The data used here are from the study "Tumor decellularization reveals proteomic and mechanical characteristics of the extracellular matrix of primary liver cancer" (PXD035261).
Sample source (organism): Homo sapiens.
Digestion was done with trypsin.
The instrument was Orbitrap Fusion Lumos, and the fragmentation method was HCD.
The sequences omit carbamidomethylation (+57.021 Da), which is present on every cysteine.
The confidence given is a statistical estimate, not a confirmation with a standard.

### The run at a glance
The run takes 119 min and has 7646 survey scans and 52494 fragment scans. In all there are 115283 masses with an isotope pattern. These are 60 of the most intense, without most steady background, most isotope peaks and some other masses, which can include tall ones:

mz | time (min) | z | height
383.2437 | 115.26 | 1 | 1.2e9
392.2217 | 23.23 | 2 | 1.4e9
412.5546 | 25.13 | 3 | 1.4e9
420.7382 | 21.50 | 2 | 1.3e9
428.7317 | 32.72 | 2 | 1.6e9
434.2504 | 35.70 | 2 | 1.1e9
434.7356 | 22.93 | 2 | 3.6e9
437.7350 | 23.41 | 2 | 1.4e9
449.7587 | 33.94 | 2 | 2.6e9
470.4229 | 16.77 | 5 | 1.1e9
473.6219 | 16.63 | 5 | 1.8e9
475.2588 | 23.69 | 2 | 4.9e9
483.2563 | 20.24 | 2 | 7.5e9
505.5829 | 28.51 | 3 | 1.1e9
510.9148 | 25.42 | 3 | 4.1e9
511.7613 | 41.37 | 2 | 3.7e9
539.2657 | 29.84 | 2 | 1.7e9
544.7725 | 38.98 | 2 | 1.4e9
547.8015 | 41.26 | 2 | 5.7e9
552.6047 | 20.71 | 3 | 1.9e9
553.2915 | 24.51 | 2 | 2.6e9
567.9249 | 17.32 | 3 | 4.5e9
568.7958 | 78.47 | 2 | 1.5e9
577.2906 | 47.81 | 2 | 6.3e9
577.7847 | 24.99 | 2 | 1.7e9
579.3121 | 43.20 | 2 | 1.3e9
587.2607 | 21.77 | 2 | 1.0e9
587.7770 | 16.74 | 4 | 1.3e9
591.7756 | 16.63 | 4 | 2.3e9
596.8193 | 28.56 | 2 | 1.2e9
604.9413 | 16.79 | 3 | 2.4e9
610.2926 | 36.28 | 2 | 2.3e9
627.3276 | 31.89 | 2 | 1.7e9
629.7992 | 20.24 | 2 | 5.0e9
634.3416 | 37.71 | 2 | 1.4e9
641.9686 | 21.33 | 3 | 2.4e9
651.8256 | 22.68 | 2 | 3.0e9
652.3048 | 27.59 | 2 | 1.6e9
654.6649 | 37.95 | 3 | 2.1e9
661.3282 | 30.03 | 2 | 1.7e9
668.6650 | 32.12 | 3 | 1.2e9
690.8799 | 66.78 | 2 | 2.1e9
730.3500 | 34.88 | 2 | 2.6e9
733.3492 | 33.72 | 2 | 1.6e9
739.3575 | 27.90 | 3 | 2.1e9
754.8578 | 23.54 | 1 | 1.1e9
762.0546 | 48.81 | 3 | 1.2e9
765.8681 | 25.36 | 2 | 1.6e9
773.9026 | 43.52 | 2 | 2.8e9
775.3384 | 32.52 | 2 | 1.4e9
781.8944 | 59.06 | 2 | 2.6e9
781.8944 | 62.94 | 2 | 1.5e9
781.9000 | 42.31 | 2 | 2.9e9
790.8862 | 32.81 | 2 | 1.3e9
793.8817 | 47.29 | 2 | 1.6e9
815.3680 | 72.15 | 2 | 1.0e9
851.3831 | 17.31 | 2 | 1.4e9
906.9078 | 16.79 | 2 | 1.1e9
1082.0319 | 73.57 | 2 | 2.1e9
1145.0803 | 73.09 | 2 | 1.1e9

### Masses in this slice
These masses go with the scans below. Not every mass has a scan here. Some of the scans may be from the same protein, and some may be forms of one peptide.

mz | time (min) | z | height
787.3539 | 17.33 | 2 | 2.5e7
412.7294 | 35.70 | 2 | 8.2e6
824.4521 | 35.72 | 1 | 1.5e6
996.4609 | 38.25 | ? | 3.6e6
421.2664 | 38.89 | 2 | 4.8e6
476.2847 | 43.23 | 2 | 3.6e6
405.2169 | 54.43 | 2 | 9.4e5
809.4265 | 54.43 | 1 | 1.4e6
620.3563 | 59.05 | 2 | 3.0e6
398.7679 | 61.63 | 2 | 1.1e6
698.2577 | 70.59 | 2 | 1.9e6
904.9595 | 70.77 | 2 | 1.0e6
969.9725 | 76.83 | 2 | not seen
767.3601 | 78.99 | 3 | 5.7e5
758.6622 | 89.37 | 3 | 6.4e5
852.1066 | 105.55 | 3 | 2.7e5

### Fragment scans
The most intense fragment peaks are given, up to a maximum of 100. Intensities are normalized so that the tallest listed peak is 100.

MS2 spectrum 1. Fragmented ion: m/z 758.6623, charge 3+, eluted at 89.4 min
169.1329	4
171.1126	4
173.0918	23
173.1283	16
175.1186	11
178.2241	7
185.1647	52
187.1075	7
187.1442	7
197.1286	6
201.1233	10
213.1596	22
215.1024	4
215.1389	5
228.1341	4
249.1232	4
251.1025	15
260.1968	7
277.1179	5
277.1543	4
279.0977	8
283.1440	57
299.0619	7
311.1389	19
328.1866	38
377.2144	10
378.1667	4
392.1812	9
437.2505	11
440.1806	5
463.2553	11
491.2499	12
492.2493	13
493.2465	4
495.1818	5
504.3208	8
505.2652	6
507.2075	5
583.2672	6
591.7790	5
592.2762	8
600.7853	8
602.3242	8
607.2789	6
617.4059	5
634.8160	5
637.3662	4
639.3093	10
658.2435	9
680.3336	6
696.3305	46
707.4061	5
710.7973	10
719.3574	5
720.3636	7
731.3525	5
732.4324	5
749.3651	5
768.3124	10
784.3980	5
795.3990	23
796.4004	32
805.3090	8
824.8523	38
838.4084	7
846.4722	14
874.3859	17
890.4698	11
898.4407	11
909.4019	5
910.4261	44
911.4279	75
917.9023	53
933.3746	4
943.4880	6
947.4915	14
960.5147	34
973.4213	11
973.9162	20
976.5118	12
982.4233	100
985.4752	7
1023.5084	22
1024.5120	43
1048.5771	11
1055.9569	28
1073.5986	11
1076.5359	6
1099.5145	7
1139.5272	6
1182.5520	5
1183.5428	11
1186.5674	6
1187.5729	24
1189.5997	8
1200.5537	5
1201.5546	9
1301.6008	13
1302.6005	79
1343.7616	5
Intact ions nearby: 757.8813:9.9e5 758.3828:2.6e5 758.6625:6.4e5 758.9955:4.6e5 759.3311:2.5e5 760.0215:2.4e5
Peak labels:
* 982.4233 = y14^2+
* 283.1440 = a2
* 917.9023 = y13^2+
* 824.8523 = y11^2+
* 328.1866 = internal VLD
* 1055.9569 = y15^2+
* 973.9162 = y14-NH3^2+
* 311.1389 = b2
* 874.3859 = y12^2+
* 973.4213 = y14-H2O^2+
* 175.1186 = y1
* 710.7973 = y9^2+
* 768.3124 = y10^2+
* 658.2435 = y4
* 805.3090 = y5
* 1139.5272 = b9
* 440.1806 = b3
* 495.1818 = y3
* 933.3746 = y6
Candidate: YFESVLDREW[+15.9949]QFYCCR (prob. 90%)
From: Dermatopontin (DPT, Q07507)

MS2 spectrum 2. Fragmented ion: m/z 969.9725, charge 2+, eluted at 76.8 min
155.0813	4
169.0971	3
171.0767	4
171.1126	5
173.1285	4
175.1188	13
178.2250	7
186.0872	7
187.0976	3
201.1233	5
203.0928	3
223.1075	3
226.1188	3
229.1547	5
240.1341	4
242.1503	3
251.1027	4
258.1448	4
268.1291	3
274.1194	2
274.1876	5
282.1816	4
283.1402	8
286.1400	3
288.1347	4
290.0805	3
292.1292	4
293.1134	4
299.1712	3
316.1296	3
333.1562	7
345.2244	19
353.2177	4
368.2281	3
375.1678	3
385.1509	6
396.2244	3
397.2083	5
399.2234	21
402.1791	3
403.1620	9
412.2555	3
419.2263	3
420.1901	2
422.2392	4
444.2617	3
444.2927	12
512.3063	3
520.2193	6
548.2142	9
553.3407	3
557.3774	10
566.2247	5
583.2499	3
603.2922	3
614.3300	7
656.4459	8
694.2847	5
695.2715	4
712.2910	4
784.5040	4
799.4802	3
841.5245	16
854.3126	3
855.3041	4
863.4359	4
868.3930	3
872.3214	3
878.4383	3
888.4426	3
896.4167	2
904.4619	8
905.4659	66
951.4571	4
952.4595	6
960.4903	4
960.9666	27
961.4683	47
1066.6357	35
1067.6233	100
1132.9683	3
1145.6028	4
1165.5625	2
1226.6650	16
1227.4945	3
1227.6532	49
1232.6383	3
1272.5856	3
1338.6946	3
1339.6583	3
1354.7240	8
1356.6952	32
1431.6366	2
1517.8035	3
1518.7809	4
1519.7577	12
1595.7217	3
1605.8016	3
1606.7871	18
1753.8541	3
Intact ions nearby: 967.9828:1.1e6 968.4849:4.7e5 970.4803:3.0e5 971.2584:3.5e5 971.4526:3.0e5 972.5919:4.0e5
Peak labels:
* 1067.6233 = y10
* 1227.6532 = y11
* 961.4683 = precursor-NH3^2+
* 1356.6952 = y12
* 960.9666 = precursor-H2O^2+
* 345.2244 = y3
* 1606.7871 = y14
* 841.5245 = y8
* 175.1188 = y1
* 1519.7577 = y13
* 444.2927 = y4
* 557.3774 = y5
* 403.1620 = b4-NH3
* 656.4459 = y6
* 614.3300 = y11^2+
* 333.1562 = b3
* 186.0872 = b2
* 171.1126 = internal VA
* 274.1876 = y2
* 566.2247 = b5-NH3
* 694.2847 = b6-H2O
* 855.3041 = b7-NH3
* 251.1027 = internal SY
* 293.1134 = internal YQ[+0.9840]
* 292.1292 = internal GFS
* 712.2910 = b6
* 784.5040 = y7
* 695.2715 = b6-NH3
* 1753.8541 = y15
* 854.3126 = b7-H2O
* 402.1791 = b4-H2O
* 316.1296 = b3-NH3
* 290.0805 = internal Q[+0.9840]C
* 872.3214 = b7
* 223.1075 = internal SY-CO
* 1339.6583 = y12-NH3
* 583.2499 = b5
* 274.1194 = internal GFS-H2O
* 420.1901 = b4
Candidate: QGFSYQ[+0.9840]CPQ[+0.9840]GQVIVAVR (prob. 99%)
From: Dermatopontin (DPT, Q07507)

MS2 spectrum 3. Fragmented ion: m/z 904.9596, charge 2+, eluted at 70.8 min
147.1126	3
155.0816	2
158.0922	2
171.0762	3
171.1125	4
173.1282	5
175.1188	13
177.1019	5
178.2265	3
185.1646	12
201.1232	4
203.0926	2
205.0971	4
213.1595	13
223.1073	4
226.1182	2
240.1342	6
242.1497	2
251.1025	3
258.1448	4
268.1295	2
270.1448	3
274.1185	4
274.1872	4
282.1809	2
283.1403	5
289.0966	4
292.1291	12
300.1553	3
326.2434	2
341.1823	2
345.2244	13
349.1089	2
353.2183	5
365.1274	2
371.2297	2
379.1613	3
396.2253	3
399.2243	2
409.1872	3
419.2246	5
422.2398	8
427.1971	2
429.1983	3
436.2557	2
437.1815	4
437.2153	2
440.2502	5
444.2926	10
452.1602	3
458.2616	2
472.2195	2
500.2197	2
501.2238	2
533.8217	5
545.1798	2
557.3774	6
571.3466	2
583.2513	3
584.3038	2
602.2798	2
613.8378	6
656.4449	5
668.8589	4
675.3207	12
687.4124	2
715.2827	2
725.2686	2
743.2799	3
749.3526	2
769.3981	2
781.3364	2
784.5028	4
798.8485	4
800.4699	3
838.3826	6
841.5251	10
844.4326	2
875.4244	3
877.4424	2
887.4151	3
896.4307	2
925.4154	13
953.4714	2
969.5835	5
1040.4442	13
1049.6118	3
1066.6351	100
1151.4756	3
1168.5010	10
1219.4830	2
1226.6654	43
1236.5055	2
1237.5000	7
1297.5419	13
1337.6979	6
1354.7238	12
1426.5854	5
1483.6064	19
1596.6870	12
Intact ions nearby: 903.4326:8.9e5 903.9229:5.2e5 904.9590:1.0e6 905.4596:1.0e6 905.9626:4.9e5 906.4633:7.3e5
Compared with scan 2, the neutral mass is about 130.03 Da lighter. Recurring here: that scan's y1, y2, y3, y4, y5, y6, y7 and y8. Moved by the same mass: scan 2's y12 to 1226.6654 (y11 here).
Peak labels:
* 1066.6351 = y10
* 1226.6654 = y11
* 345.2244 = y3
* 213.1595 = internal VI
* 175.1188 = y1
* 292.1291 = b3
* 1354.7238 = y12
* 185.1646 = internal VI-CO
* 841.5251 = y8
* 444.2926 = y4
* 557.3774 = y5
* 1337.6979 = y12-NH3
* 613.8378 = y11^2+
* 283.1403 = internal PQG
* 533.8217 = y10^2+
* 656.4449 = y6
* 969.5835 = y9
* 177.1019 = a2
* 437.1815 = b4-H2O
* 289.0966 = internal QC
* 171.1125 = internal VA
* 205.0971 = b2
* 274.1185 = b3-H2O
* 223.1073 = internal SY-CO
* 274.1872 = y2
* 784.5028 = y7
* 379.1613 = internal SYQ
* 583.2513 = b5
* 743.2799 = b6
* 251.1025 = internal SY
* 452.1602 = internal YQC
* 1049.6118 = y10-NH3
* 226.1182 = internal PQ
* 725.2686 = b6-H2O
* 158.0922 = y1-NH3
* 715.2827 = a6
Candidate: GFSYQCPQGQVIVAVR (prob. 99%)
From: Dermatopontin (DPT, Q07507)

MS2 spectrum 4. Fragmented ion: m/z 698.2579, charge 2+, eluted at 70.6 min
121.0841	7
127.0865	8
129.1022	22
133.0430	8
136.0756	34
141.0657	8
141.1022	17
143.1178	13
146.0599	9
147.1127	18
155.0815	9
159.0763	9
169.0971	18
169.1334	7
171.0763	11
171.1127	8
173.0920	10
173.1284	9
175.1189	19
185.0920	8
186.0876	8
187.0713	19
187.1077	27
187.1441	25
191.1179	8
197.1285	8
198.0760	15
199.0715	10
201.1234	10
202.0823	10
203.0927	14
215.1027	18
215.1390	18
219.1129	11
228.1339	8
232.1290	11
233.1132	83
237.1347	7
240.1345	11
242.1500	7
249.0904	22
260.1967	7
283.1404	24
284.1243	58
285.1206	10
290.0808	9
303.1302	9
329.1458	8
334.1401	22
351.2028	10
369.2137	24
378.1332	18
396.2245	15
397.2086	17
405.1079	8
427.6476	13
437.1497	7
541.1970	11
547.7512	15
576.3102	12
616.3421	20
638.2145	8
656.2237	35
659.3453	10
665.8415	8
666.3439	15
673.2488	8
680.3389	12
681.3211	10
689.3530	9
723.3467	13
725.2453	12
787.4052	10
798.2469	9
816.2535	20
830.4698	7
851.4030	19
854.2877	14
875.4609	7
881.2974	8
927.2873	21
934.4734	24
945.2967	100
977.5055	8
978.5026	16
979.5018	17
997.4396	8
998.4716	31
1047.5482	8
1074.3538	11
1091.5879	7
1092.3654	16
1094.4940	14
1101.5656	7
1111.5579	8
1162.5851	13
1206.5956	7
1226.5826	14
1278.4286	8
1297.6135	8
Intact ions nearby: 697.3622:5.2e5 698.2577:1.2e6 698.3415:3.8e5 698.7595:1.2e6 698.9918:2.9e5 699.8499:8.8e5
Peak labels:
* 945.2967 = b7
* 233.1132 = y2
* 656.2237 = b5
* 136.0756 = Imm-Y
* 334.1401 = internal FAN[+0.9840]
* 249.0904 = b2
* 927.2873 = b7-H2O
* 816.2535 = b6
* 378.1332 = b3
* 215.1027 = y2-H2O
* 1092.3654 = b8
* 541.1970 = b4
* 1074.3538 = b8-H2O
* 798.2469 = b6-H2O
* 638.2145 = b5-H2O
* 185.0920 = b2-CH4SO
* 881.2974 = b7-CH4SO
* 405.1079 = internal DCE
* 133.0430 = Imm-C(cam)
* 1278.4286 = b10
* 437.1497 = internal CEF
Candidate: M[+15.9949]TEYDCEFAN[+0.9840]V (prob. 98%)
From: Dermatopontin (DPT, Q07507)

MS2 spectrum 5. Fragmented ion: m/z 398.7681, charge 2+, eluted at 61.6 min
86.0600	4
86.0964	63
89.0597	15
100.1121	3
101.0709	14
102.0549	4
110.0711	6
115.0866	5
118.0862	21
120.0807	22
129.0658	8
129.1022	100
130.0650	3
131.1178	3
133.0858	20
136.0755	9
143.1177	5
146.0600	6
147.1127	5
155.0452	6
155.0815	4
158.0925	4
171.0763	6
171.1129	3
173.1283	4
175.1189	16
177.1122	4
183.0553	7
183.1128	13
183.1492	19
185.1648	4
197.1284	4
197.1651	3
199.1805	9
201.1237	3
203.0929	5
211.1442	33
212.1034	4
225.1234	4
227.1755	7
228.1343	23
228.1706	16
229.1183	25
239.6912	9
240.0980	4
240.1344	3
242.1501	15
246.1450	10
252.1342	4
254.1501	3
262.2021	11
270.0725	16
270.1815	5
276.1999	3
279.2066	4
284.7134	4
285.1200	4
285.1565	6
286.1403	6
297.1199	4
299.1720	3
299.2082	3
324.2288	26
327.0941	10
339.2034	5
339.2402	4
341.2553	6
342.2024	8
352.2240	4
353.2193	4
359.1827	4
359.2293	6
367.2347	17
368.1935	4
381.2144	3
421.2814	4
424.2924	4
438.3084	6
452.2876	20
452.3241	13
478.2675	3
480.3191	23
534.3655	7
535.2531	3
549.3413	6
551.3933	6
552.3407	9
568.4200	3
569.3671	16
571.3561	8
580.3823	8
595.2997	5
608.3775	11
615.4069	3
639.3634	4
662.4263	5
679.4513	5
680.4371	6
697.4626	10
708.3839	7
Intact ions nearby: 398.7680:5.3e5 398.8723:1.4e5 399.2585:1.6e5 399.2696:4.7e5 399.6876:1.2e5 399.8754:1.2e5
Peak labels:
* 86.0964 = Imm-L/I
* 211.1442 = b2-NH3
* 324.2288 = internal PLL
* 229.1183 = y2-NH3
* 228.1343 = y2-H2O
* 118.0862 = y1
* 452.2876 = internal PLLQ
* 228.1706 = b2
* 569.3671 = y5
* 101.0709 = Imm-Q
* 452.3241 = internal KPLL
* 246.1450 = y2
* 697.4626 = y6
* 552.3407 = y5-NH3
* 342.2024 = y3-NH3
* 534.3655 = b5-NH3
* 438.3084 = b4
* 551.3933 = b5
* 359.2293 = y3
* 680.4371 = y6-NH3
* 679.4513 = b6
* 662.4263 = b6-NH3
* 421.2814 = b4-NH3
* 339.2402 = internal KPL
* 276.1999 = b5^2+
Candidate: VKPLLQV (prob. 95%)
From: Myosin-9 (MYH9, P35579) (or a close relative)

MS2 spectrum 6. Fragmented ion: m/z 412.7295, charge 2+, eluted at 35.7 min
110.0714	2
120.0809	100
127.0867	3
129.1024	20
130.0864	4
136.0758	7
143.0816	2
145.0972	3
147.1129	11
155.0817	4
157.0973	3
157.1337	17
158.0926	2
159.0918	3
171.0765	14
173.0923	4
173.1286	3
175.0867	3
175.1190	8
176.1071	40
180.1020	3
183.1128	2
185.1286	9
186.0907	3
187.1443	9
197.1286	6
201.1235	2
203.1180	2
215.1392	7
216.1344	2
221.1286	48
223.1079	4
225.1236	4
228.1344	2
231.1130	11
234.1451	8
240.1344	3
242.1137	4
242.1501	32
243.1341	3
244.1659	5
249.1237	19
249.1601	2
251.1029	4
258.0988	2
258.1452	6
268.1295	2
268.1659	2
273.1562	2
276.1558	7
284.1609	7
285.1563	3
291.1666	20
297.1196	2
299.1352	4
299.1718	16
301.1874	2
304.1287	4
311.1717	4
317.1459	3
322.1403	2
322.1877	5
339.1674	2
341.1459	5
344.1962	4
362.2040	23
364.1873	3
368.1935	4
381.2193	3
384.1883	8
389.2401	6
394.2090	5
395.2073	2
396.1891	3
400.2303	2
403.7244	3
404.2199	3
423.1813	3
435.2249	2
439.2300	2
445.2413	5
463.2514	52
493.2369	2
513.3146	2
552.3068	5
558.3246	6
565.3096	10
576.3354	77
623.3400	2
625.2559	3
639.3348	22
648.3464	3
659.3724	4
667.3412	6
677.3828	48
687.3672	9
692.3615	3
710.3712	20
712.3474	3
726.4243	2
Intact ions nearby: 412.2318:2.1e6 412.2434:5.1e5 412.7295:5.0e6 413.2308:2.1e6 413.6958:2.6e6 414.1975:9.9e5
Peak labels:
* 120.0809 = Imm-F
* 576.3354 = y6
* 463.2514 = b4
* 677.3828 = y7
* 221.1286 = a2
* 362.2040 = b3
* 129.1024 = y1-H2O
* 291.1666 = y3
* 249.1237 = b2
* 231.1130 = b2-H2O
* 147.1129 = y1
* 187.1443 = internal TI-CO
* 234.1451 = y2
* 215.1392 = internal TI
* 197.1286 = internal TI-H2O
* 558.3246 = y6-H2O
* 445.2413 = b4-H2O
* 659.3724 = y7-H2O
* 130.0864 = y1-NH3
* 173.0923 = y4-NH3^2+
* 344.1962 = b3-H2O
* 403.7244 = precursor-H2O^2+
* 404.2199 = precursor-NH3^2+
* 317.1459 = internal TAGS
* 216.1344 = y2-H2O
* 273.1562 = y3-H2O
Candidate: FTITAGSK (prob. 99%)
From: Fatty acid-binding protein, liver (FABP1, P07148)

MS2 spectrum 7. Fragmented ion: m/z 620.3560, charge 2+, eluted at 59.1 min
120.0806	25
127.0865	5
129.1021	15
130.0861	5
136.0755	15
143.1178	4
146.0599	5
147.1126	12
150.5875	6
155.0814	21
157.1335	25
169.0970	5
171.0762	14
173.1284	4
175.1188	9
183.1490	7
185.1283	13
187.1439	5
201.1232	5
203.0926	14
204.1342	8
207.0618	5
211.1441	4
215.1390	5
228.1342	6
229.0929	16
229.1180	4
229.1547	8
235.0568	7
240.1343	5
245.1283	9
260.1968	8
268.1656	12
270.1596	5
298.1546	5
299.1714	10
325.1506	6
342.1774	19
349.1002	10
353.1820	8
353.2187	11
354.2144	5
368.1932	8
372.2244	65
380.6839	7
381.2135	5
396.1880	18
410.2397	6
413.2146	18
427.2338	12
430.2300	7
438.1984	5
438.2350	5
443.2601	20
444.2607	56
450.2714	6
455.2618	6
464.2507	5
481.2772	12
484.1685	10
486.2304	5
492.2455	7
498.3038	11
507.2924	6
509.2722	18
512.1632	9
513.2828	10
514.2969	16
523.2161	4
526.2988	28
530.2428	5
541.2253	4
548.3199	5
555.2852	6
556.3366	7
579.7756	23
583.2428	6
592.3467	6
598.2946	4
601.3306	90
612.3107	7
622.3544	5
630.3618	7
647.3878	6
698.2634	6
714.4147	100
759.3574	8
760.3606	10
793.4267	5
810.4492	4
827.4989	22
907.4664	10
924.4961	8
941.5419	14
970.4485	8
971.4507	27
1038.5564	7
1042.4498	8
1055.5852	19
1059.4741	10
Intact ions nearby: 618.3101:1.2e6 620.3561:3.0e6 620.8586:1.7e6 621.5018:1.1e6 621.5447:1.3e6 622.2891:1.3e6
Peak labels:
* 714.4147 = y8
* 601.3306 = y7
* 372.2244 = y4
* 526.2988 = b5
* 157.1335 = a2
* 827.4989 = y9
* 443.2601 = y5
* 1055.5852 = y11
* 342.1774 = internal LNN
* 413.2146 = b4
* 509.2722 = b5-NH3
* 396.1880 = b4-NH3
* 514.2969 = y6
* 229.0929 = internal NN
* 129.1021 = y1-H2O
* 941.5419 = y10
* 185.1283 = b2
* 147.1126 = y1
* 498.3038 = a5
* 299.1714 = b3
* 204.1342 = y2
* 1038.5564 = y11-NH3
* 228.1342 = internal LN
* 455.2618 = internal LNNL
* 130.0861 = y1-NH3
* 622.3544 = b6-NH3
* 240.1343 = internal AAP
* 354.2144 = y4-H2O
* 201.1232 = internal IS
* 169.0970 = internal AP
* 173.1284 = internal IS-CO
Candidate: ALNNLISAAPAGK (prob. 99%)
From: Isoform Delta of Stromal cell-derived factor 1 (CXCL12, P48061-4)

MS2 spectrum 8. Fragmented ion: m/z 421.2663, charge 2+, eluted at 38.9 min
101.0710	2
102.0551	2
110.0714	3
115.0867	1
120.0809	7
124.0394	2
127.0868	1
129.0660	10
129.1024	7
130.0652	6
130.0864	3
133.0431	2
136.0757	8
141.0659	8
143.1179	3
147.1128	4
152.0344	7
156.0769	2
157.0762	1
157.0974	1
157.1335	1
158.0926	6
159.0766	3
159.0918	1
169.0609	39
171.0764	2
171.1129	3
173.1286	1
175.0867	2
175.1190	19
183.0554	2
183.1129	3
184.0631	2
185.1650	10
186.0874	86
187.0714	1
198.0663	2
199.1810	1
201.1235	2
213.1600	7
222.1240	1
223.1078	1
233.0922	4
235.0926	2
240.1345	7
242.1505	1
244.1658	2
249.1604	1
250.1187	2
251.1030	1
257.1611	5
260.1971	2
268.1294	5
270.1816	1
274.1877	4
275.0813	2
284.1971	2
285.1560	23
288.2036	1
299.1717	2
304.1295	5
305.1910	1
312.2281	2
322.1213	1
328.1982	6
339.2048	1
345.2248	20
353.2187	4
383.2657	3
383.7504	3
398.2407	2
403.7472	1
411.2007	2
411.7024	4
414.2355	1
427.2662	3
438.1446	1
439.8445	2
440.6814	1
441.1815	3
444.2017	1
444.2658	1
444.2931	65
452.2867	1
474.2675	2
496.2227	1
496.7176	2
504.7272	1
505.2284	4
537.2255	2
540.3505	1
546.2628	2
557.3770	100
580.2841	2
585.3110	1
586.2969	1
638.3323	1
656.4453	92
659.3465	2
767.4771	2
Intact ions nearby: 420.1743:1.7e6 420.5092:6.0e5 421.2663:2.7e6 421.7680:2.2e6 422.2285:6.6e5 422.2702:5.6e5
Against scan 3, this peptide measures about 967.39 Da lighter. Shared peaks include that scan's y1, y2, y3, y4, y5 and y6.
Peak labels:
* 557.3770 = y5
* 656.4453 = y6
* 186.0874 = b2
* 444.2931 = y4
* 169.0609 = b2-NH3
* 285.1560 = b3
* 345.2248 = y3
* 175.1190 = y1
* 185.1650 = internal VI-CO
* 213.1600 = internal VI
* 328.1982 = y3-NH3
* 158.0926 = a2
* 257.1611 = a3
* 268.1294 = b3-NH3
* 274.1877 = y2
* 143.1179 = internal VA-CO
* 383.2657 = internal VIVA
* 171.1129 = internal VA
* 427.2662 = y4-NH3
* 284.1971 = internal IVA
* 101.0710 = Imm-Q
* 767.4771 = y7-NH3
* 398.2407 = b4
* 312.2281 = internal VIV
* 540.3505 = y5-NH3
* 270.1816 = internal VAV
Candidate: GQVIVAVR (prob. 99%)
From: Dermatopontin (DPT, Q07507)

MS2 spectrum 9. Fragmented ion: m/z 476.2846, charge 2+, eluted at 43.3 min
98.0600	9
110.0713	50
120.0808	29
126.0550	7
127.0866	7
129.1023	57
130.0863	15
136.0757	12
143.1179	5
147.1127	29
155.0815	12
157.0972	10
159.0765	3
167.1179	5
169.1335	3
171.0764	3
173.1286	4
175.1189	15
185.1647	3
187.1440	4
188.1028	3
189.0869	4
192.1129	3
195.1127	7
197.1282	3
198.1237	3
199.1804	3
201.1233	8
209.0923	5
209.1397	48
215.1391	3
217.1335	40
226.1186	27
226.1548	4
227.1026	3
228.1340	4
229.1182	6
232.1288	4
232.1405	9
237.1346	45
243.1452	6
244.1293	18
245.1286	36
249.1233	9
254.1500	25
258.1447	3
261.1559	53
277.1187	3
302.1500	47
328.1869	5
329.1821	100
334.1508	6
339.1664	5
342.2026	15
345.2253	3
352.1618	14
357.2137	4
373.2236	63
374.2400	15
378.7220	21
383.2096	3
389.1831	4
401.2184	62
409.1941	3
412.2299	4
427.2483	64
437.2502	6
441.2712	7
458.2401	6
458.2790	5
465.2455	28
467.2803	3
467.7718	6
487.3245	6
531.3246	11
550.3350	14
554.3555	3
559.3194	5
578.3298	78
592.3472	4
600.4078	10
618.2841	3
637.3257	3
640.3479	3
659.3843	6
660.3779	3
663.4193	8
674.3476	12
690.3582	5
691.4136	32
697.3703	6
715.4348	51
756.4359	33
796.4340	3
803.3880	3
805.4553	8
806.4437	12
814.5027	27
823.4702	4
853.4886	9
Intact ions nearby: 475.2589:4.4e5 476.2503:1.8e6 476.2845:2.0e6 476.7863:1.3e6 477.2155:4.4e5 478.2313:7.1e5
Peak labels:
* 578.3298 = b5
* 129.1023 = y1-H2O
* 261.1559 = y2
* 715.4348 = y6
* 110.0713 = Imm-H
* 209.1397 = a2
* 237.1346 = b2
* 691.4136 = b6
* 147.1127 = y1
* 465.2455 = b4
* 814.5027 = y7
* 244.1293 = y2-NH3
* 130.0863 = y1-NH3
* 342.2026 = internal DLL
* 374.2400 = y3
* 352.1618 = b3
* 550.3350 = a5
* 600.4078 = y5
* 663.4193 = a6
* 805.4553 = b7
* 441.2712 = internal VDLL
* 334.1508 = b3-H2O
* 437.2502 = a4
* 243.1452 = y2-H2O
* 467.7718 = precursor-NH3^2+
* 487.3245 = y4
* 328.1869 = internal VDL
* 357.2137 = y3-NH3
* 467.2803 = precursor-H2O^2+
Candidate: HVDLLINK (prob. 99%)
From: Sterol carrier protein 2 (SCP2, P22307)

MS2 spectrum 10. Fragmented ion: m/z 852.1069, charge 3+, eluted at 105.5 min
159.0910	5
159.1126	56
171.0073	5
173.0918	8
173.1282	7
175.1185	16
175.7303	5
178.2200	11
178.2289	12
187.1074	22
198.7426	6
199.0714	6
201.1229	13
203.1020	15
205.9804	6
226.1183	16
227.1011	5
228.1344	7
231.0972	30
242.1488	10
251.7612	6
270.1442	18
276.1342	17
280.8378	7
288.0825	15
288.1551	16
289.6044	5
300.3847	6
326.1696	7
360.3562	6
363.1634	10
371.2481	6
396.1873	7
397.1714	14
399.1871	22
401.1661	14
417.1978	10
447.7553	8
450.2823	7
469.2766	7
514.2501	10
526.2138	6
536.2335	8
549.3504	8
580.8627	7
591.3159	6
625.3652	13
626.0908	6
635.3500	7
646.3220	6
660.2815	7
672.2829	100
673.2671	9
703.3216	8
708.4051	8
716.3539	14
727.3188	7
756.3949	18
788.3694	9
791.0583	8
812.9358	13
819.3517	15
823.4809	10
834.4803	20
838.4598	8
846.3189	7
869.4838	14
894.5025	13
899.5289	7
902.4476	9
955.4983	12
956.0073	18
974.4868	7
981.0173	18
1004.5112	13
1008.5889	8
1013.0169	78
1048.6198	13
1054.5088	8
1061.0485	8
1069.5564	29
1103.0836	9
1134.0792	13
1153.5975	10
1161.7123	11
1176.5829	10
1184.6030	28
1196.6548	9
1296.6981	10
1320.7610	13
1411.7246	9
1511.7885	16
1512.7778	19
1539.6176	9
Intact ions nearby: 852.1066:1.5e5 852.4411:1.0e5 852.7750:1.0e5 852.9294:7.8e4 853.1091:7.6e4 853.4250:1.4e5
Peak labels:
* 1013.0169 = y18^2+
* 159.1126 = a2
* 1069.5564 = y19^2+
* 1184.6030 = y21^2+
* 399.1871 = b4-H2O
* 187.1074 = b2
* 834.4803 = y7
* 956.0073 = y17^2+ iso1
* 270.1442 = b3-H2O
* 756.3949 = y13^2+
* 981.0173 = y18-CH4SO^2+
* 1511.7885 = y13
* 288.1551 = b3
* 175.1185 = y1
* 288.0825 = internal N[+0.9840]GD
* 869.4838 = y15^2+
* 401.1661 = internal LN[+0.9840]GD
* 1004.5112 = y18-NH3^2+
* 812.9358 = y14^2+
* 1048.6198 = y9
* 1134.0792 = y20^2+
* 955.4983 = y17^2+
* 417.1978 = b4
* 1296.6981 = y11
* 1061.0485 = y19-NH3^2+
* 549.3504 = y4
* 450.2823 = y3
Candidate: SVTELN[+0.9840]GDIITNTM[+15.9949]TLGDIVFKR (prob. 95%)
From: Fatty acid-binding protein, liver (FABP1, P07148) (or a close relative)

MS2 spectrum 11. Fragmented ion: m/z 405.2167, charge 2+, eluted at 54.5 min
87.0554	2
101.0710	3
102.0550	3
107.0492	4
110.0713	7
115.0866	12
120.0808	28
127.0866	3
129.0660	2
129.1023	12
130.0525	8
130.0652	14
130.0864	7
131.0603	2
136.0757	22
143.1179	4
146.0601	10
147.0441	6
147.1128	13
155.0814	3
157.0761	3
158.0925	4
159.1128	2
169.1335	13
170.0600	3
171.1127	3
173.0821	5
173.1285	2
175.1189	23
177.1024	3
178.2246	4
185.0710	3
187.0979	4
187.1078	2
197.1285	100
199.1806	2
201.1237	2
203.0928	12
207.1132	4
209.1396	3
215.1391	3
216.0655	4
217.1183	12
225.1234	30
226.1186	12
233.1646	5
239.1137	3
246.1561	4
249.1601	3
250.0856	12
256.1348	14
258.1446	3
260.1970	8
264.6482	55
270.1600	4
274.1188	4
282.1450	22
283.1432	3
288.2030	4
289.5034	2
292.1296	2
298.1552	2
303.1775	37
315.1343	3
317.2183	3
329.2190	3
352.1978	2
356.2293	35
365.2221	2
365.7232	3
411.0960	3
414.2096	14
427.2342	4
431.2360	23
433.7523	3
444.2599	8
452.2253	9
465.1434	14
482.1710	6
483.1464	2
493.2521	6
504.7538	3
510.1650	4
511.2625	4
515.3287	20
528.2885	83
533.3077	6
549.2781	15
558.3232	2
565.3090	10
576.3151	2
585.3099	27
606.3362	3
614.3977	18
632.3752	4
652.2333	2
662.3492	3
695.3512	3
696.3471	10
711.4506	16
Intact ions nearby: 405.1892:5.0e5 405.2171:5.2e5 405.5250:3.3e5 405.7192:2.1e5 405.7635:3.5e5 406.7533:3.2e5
Peak labels:
* 197.1285 = a2
* 528.2885 = y4
* 264.6482 = y4^2+
* 303.1775 = y2
* 225.1234 = b2
* 585.3099 = y5
* 431.2360 = y3
* 175.1189 = y1
* 282.1450 = b3
* 256.1348 = y4-NH3^2+
* 414.2096 = y3-NH3
* 226.1186 = internal PQ
* 158.0925 = y1-NH3
* 143.1179 = internal LG-CO
* 511.2625 = y4-NH3
* 207.1132 = b2-H2O
* 155.0814 = internal GP
* 171.1127 = internal LG
* 127.0866 = internal GP-CO
* 101.0710 = Imm-Q
Candidate: [-17.0265]-QLGPQQR (prob. 95%)
From: Zinc finger protein 251 (ZNF251, Q9BRH9)

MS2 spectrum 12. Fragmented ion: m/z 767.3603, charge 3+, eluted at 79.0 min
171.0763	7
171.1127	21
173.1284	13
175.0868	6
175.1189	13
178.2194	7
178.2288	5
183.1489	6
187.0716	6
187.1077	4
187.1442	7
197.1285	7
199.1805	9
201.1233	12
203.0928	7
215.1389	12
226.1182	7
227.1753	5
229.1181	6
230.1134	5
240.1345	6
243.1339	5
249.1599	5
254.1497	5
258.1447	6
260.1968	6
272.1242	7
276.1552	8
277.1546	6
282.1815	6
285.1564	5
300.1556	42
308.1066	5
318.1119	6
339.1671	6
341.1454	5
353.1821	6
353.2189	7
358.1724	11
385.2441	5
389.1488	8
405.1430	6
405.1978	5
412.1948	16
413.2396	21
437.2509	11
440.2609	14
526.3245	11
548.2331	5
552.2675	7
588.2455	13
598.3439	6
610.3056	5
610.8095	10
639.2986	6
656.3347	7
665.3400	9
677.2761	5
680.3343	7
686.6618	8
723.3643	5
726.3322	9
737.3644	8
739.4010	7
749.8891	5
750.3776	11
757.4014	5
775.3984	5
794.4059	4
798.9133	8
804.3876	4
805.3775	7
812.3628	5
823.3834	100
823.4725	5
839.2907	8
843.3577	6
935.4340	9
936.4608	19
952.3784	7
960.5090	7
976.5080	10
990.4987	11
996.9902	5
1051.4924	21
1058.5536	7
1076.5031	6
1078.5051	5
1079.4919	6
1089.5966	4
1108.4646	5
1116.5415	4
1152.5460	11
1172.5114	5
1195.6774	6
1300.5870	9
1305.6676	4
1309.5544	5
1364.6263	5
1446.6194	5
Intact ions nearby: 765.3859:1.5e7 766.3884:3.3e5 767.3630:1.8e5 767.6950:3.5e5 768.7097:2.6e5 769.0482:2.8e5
Peak labels:
* 823.3834 = y7
* 300.1556 = b3
* 1051.4924 = y9
* 171.1127 = b2
* 413.2396 = b4
* 936.4608 = y8
* 412.1948 = y7^2+
* 526.3245 = b5
* 1152.5460 = y10
* 726.3322 = y6
* 276.1552 = y2
* 552.2675 = y4
* 272.1242 = internal PSS
* 805.3775 = y7-H2O
* 405.1430 = internal QEM[+15.9949]
* 843.3577 = y14-H2O^2+
* 258.1447 = y2-H2O
* 639.2986 = y5
* 405.1978 = y3
* 677.2761 = internal PSSFEE
* 385.2441 = a4
* 1446.6194 = y12
* 548.2331 = internal PSSFE
Candidate: AVEILAQEM[+15.9949]M[+15.9949]TDLPSSFEEK (prob. 99%)
From: Sterol carrier protein 2 (SCP2, P22307)

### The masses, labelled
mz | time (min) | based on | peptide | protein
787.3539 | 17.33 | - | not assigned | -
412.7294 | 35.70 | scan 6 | FTITAGSK | FABP1
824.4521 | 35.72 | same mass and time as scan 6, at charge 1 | FTITAGSK | FABP1
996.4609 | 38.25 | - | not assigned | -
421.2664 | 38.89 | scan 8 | GQVIVAVR | DPT
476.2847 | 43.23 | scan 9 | HVDLLINK | SCP2
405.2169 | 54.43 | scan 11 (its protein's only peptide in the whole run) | [-17.0265]-QLGPQQR | ZNF251 (rests on one peptide)
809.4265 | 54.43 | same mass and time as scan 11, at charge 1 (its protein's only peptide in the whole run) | [-17.0265]-QLGPQQR | ZNF251 (rests on one peptide)
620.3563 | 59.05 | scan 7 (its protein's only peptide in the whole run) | ALNNLISAAPAGK | CXCL12 (rests on one peptide)
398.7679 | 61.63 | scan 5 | VKPLLQV | MYH9 (or a close relative)
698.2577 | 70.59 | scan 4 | M[+15.9949]TEYDCEFAN[+0.9840]V | DPT
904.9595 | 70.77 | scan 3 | GFSYQCPQGQVIVAVR | DPT
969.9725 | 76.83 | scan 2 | QGFSYQ[+0.9840]CPQ[+0.9840]GQVIVAVR | DPT
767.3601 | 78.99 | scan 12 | AVEILAQEM[+15.9949]M[+15.9949]TDLPSSFEEK | SCP2
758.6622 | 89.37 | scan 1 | YFESVLDREW[+15.9949]QFYCCR | DPT
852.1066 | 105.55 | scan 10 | SVTELN[+0.9840]GDIITNTM[+15.9949]TLGDIVFKR | FABP1 (or a close relative)

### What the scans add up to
- Scans 1, 2, 3, 4 and 8: 5 peptides of Dermatopontin (DPT, Q07507). These scans cover residues 44-60, 119-134 and 191-201 of its 201 residues.
- Scans 6 and 10: 2 peptides of Fatty acid-binding protein, liver (FABP1, P07148). These scans cover residues 50-57 and 100-122 of its 127 residues. 1 of the peptides could also come from a close relative.
- Scans 9 and 12: 2 peptides of Sterol carrier protein 2 (SCP2, P22307). These scans cover residues 143-150 and 251-270 of its 547 residues.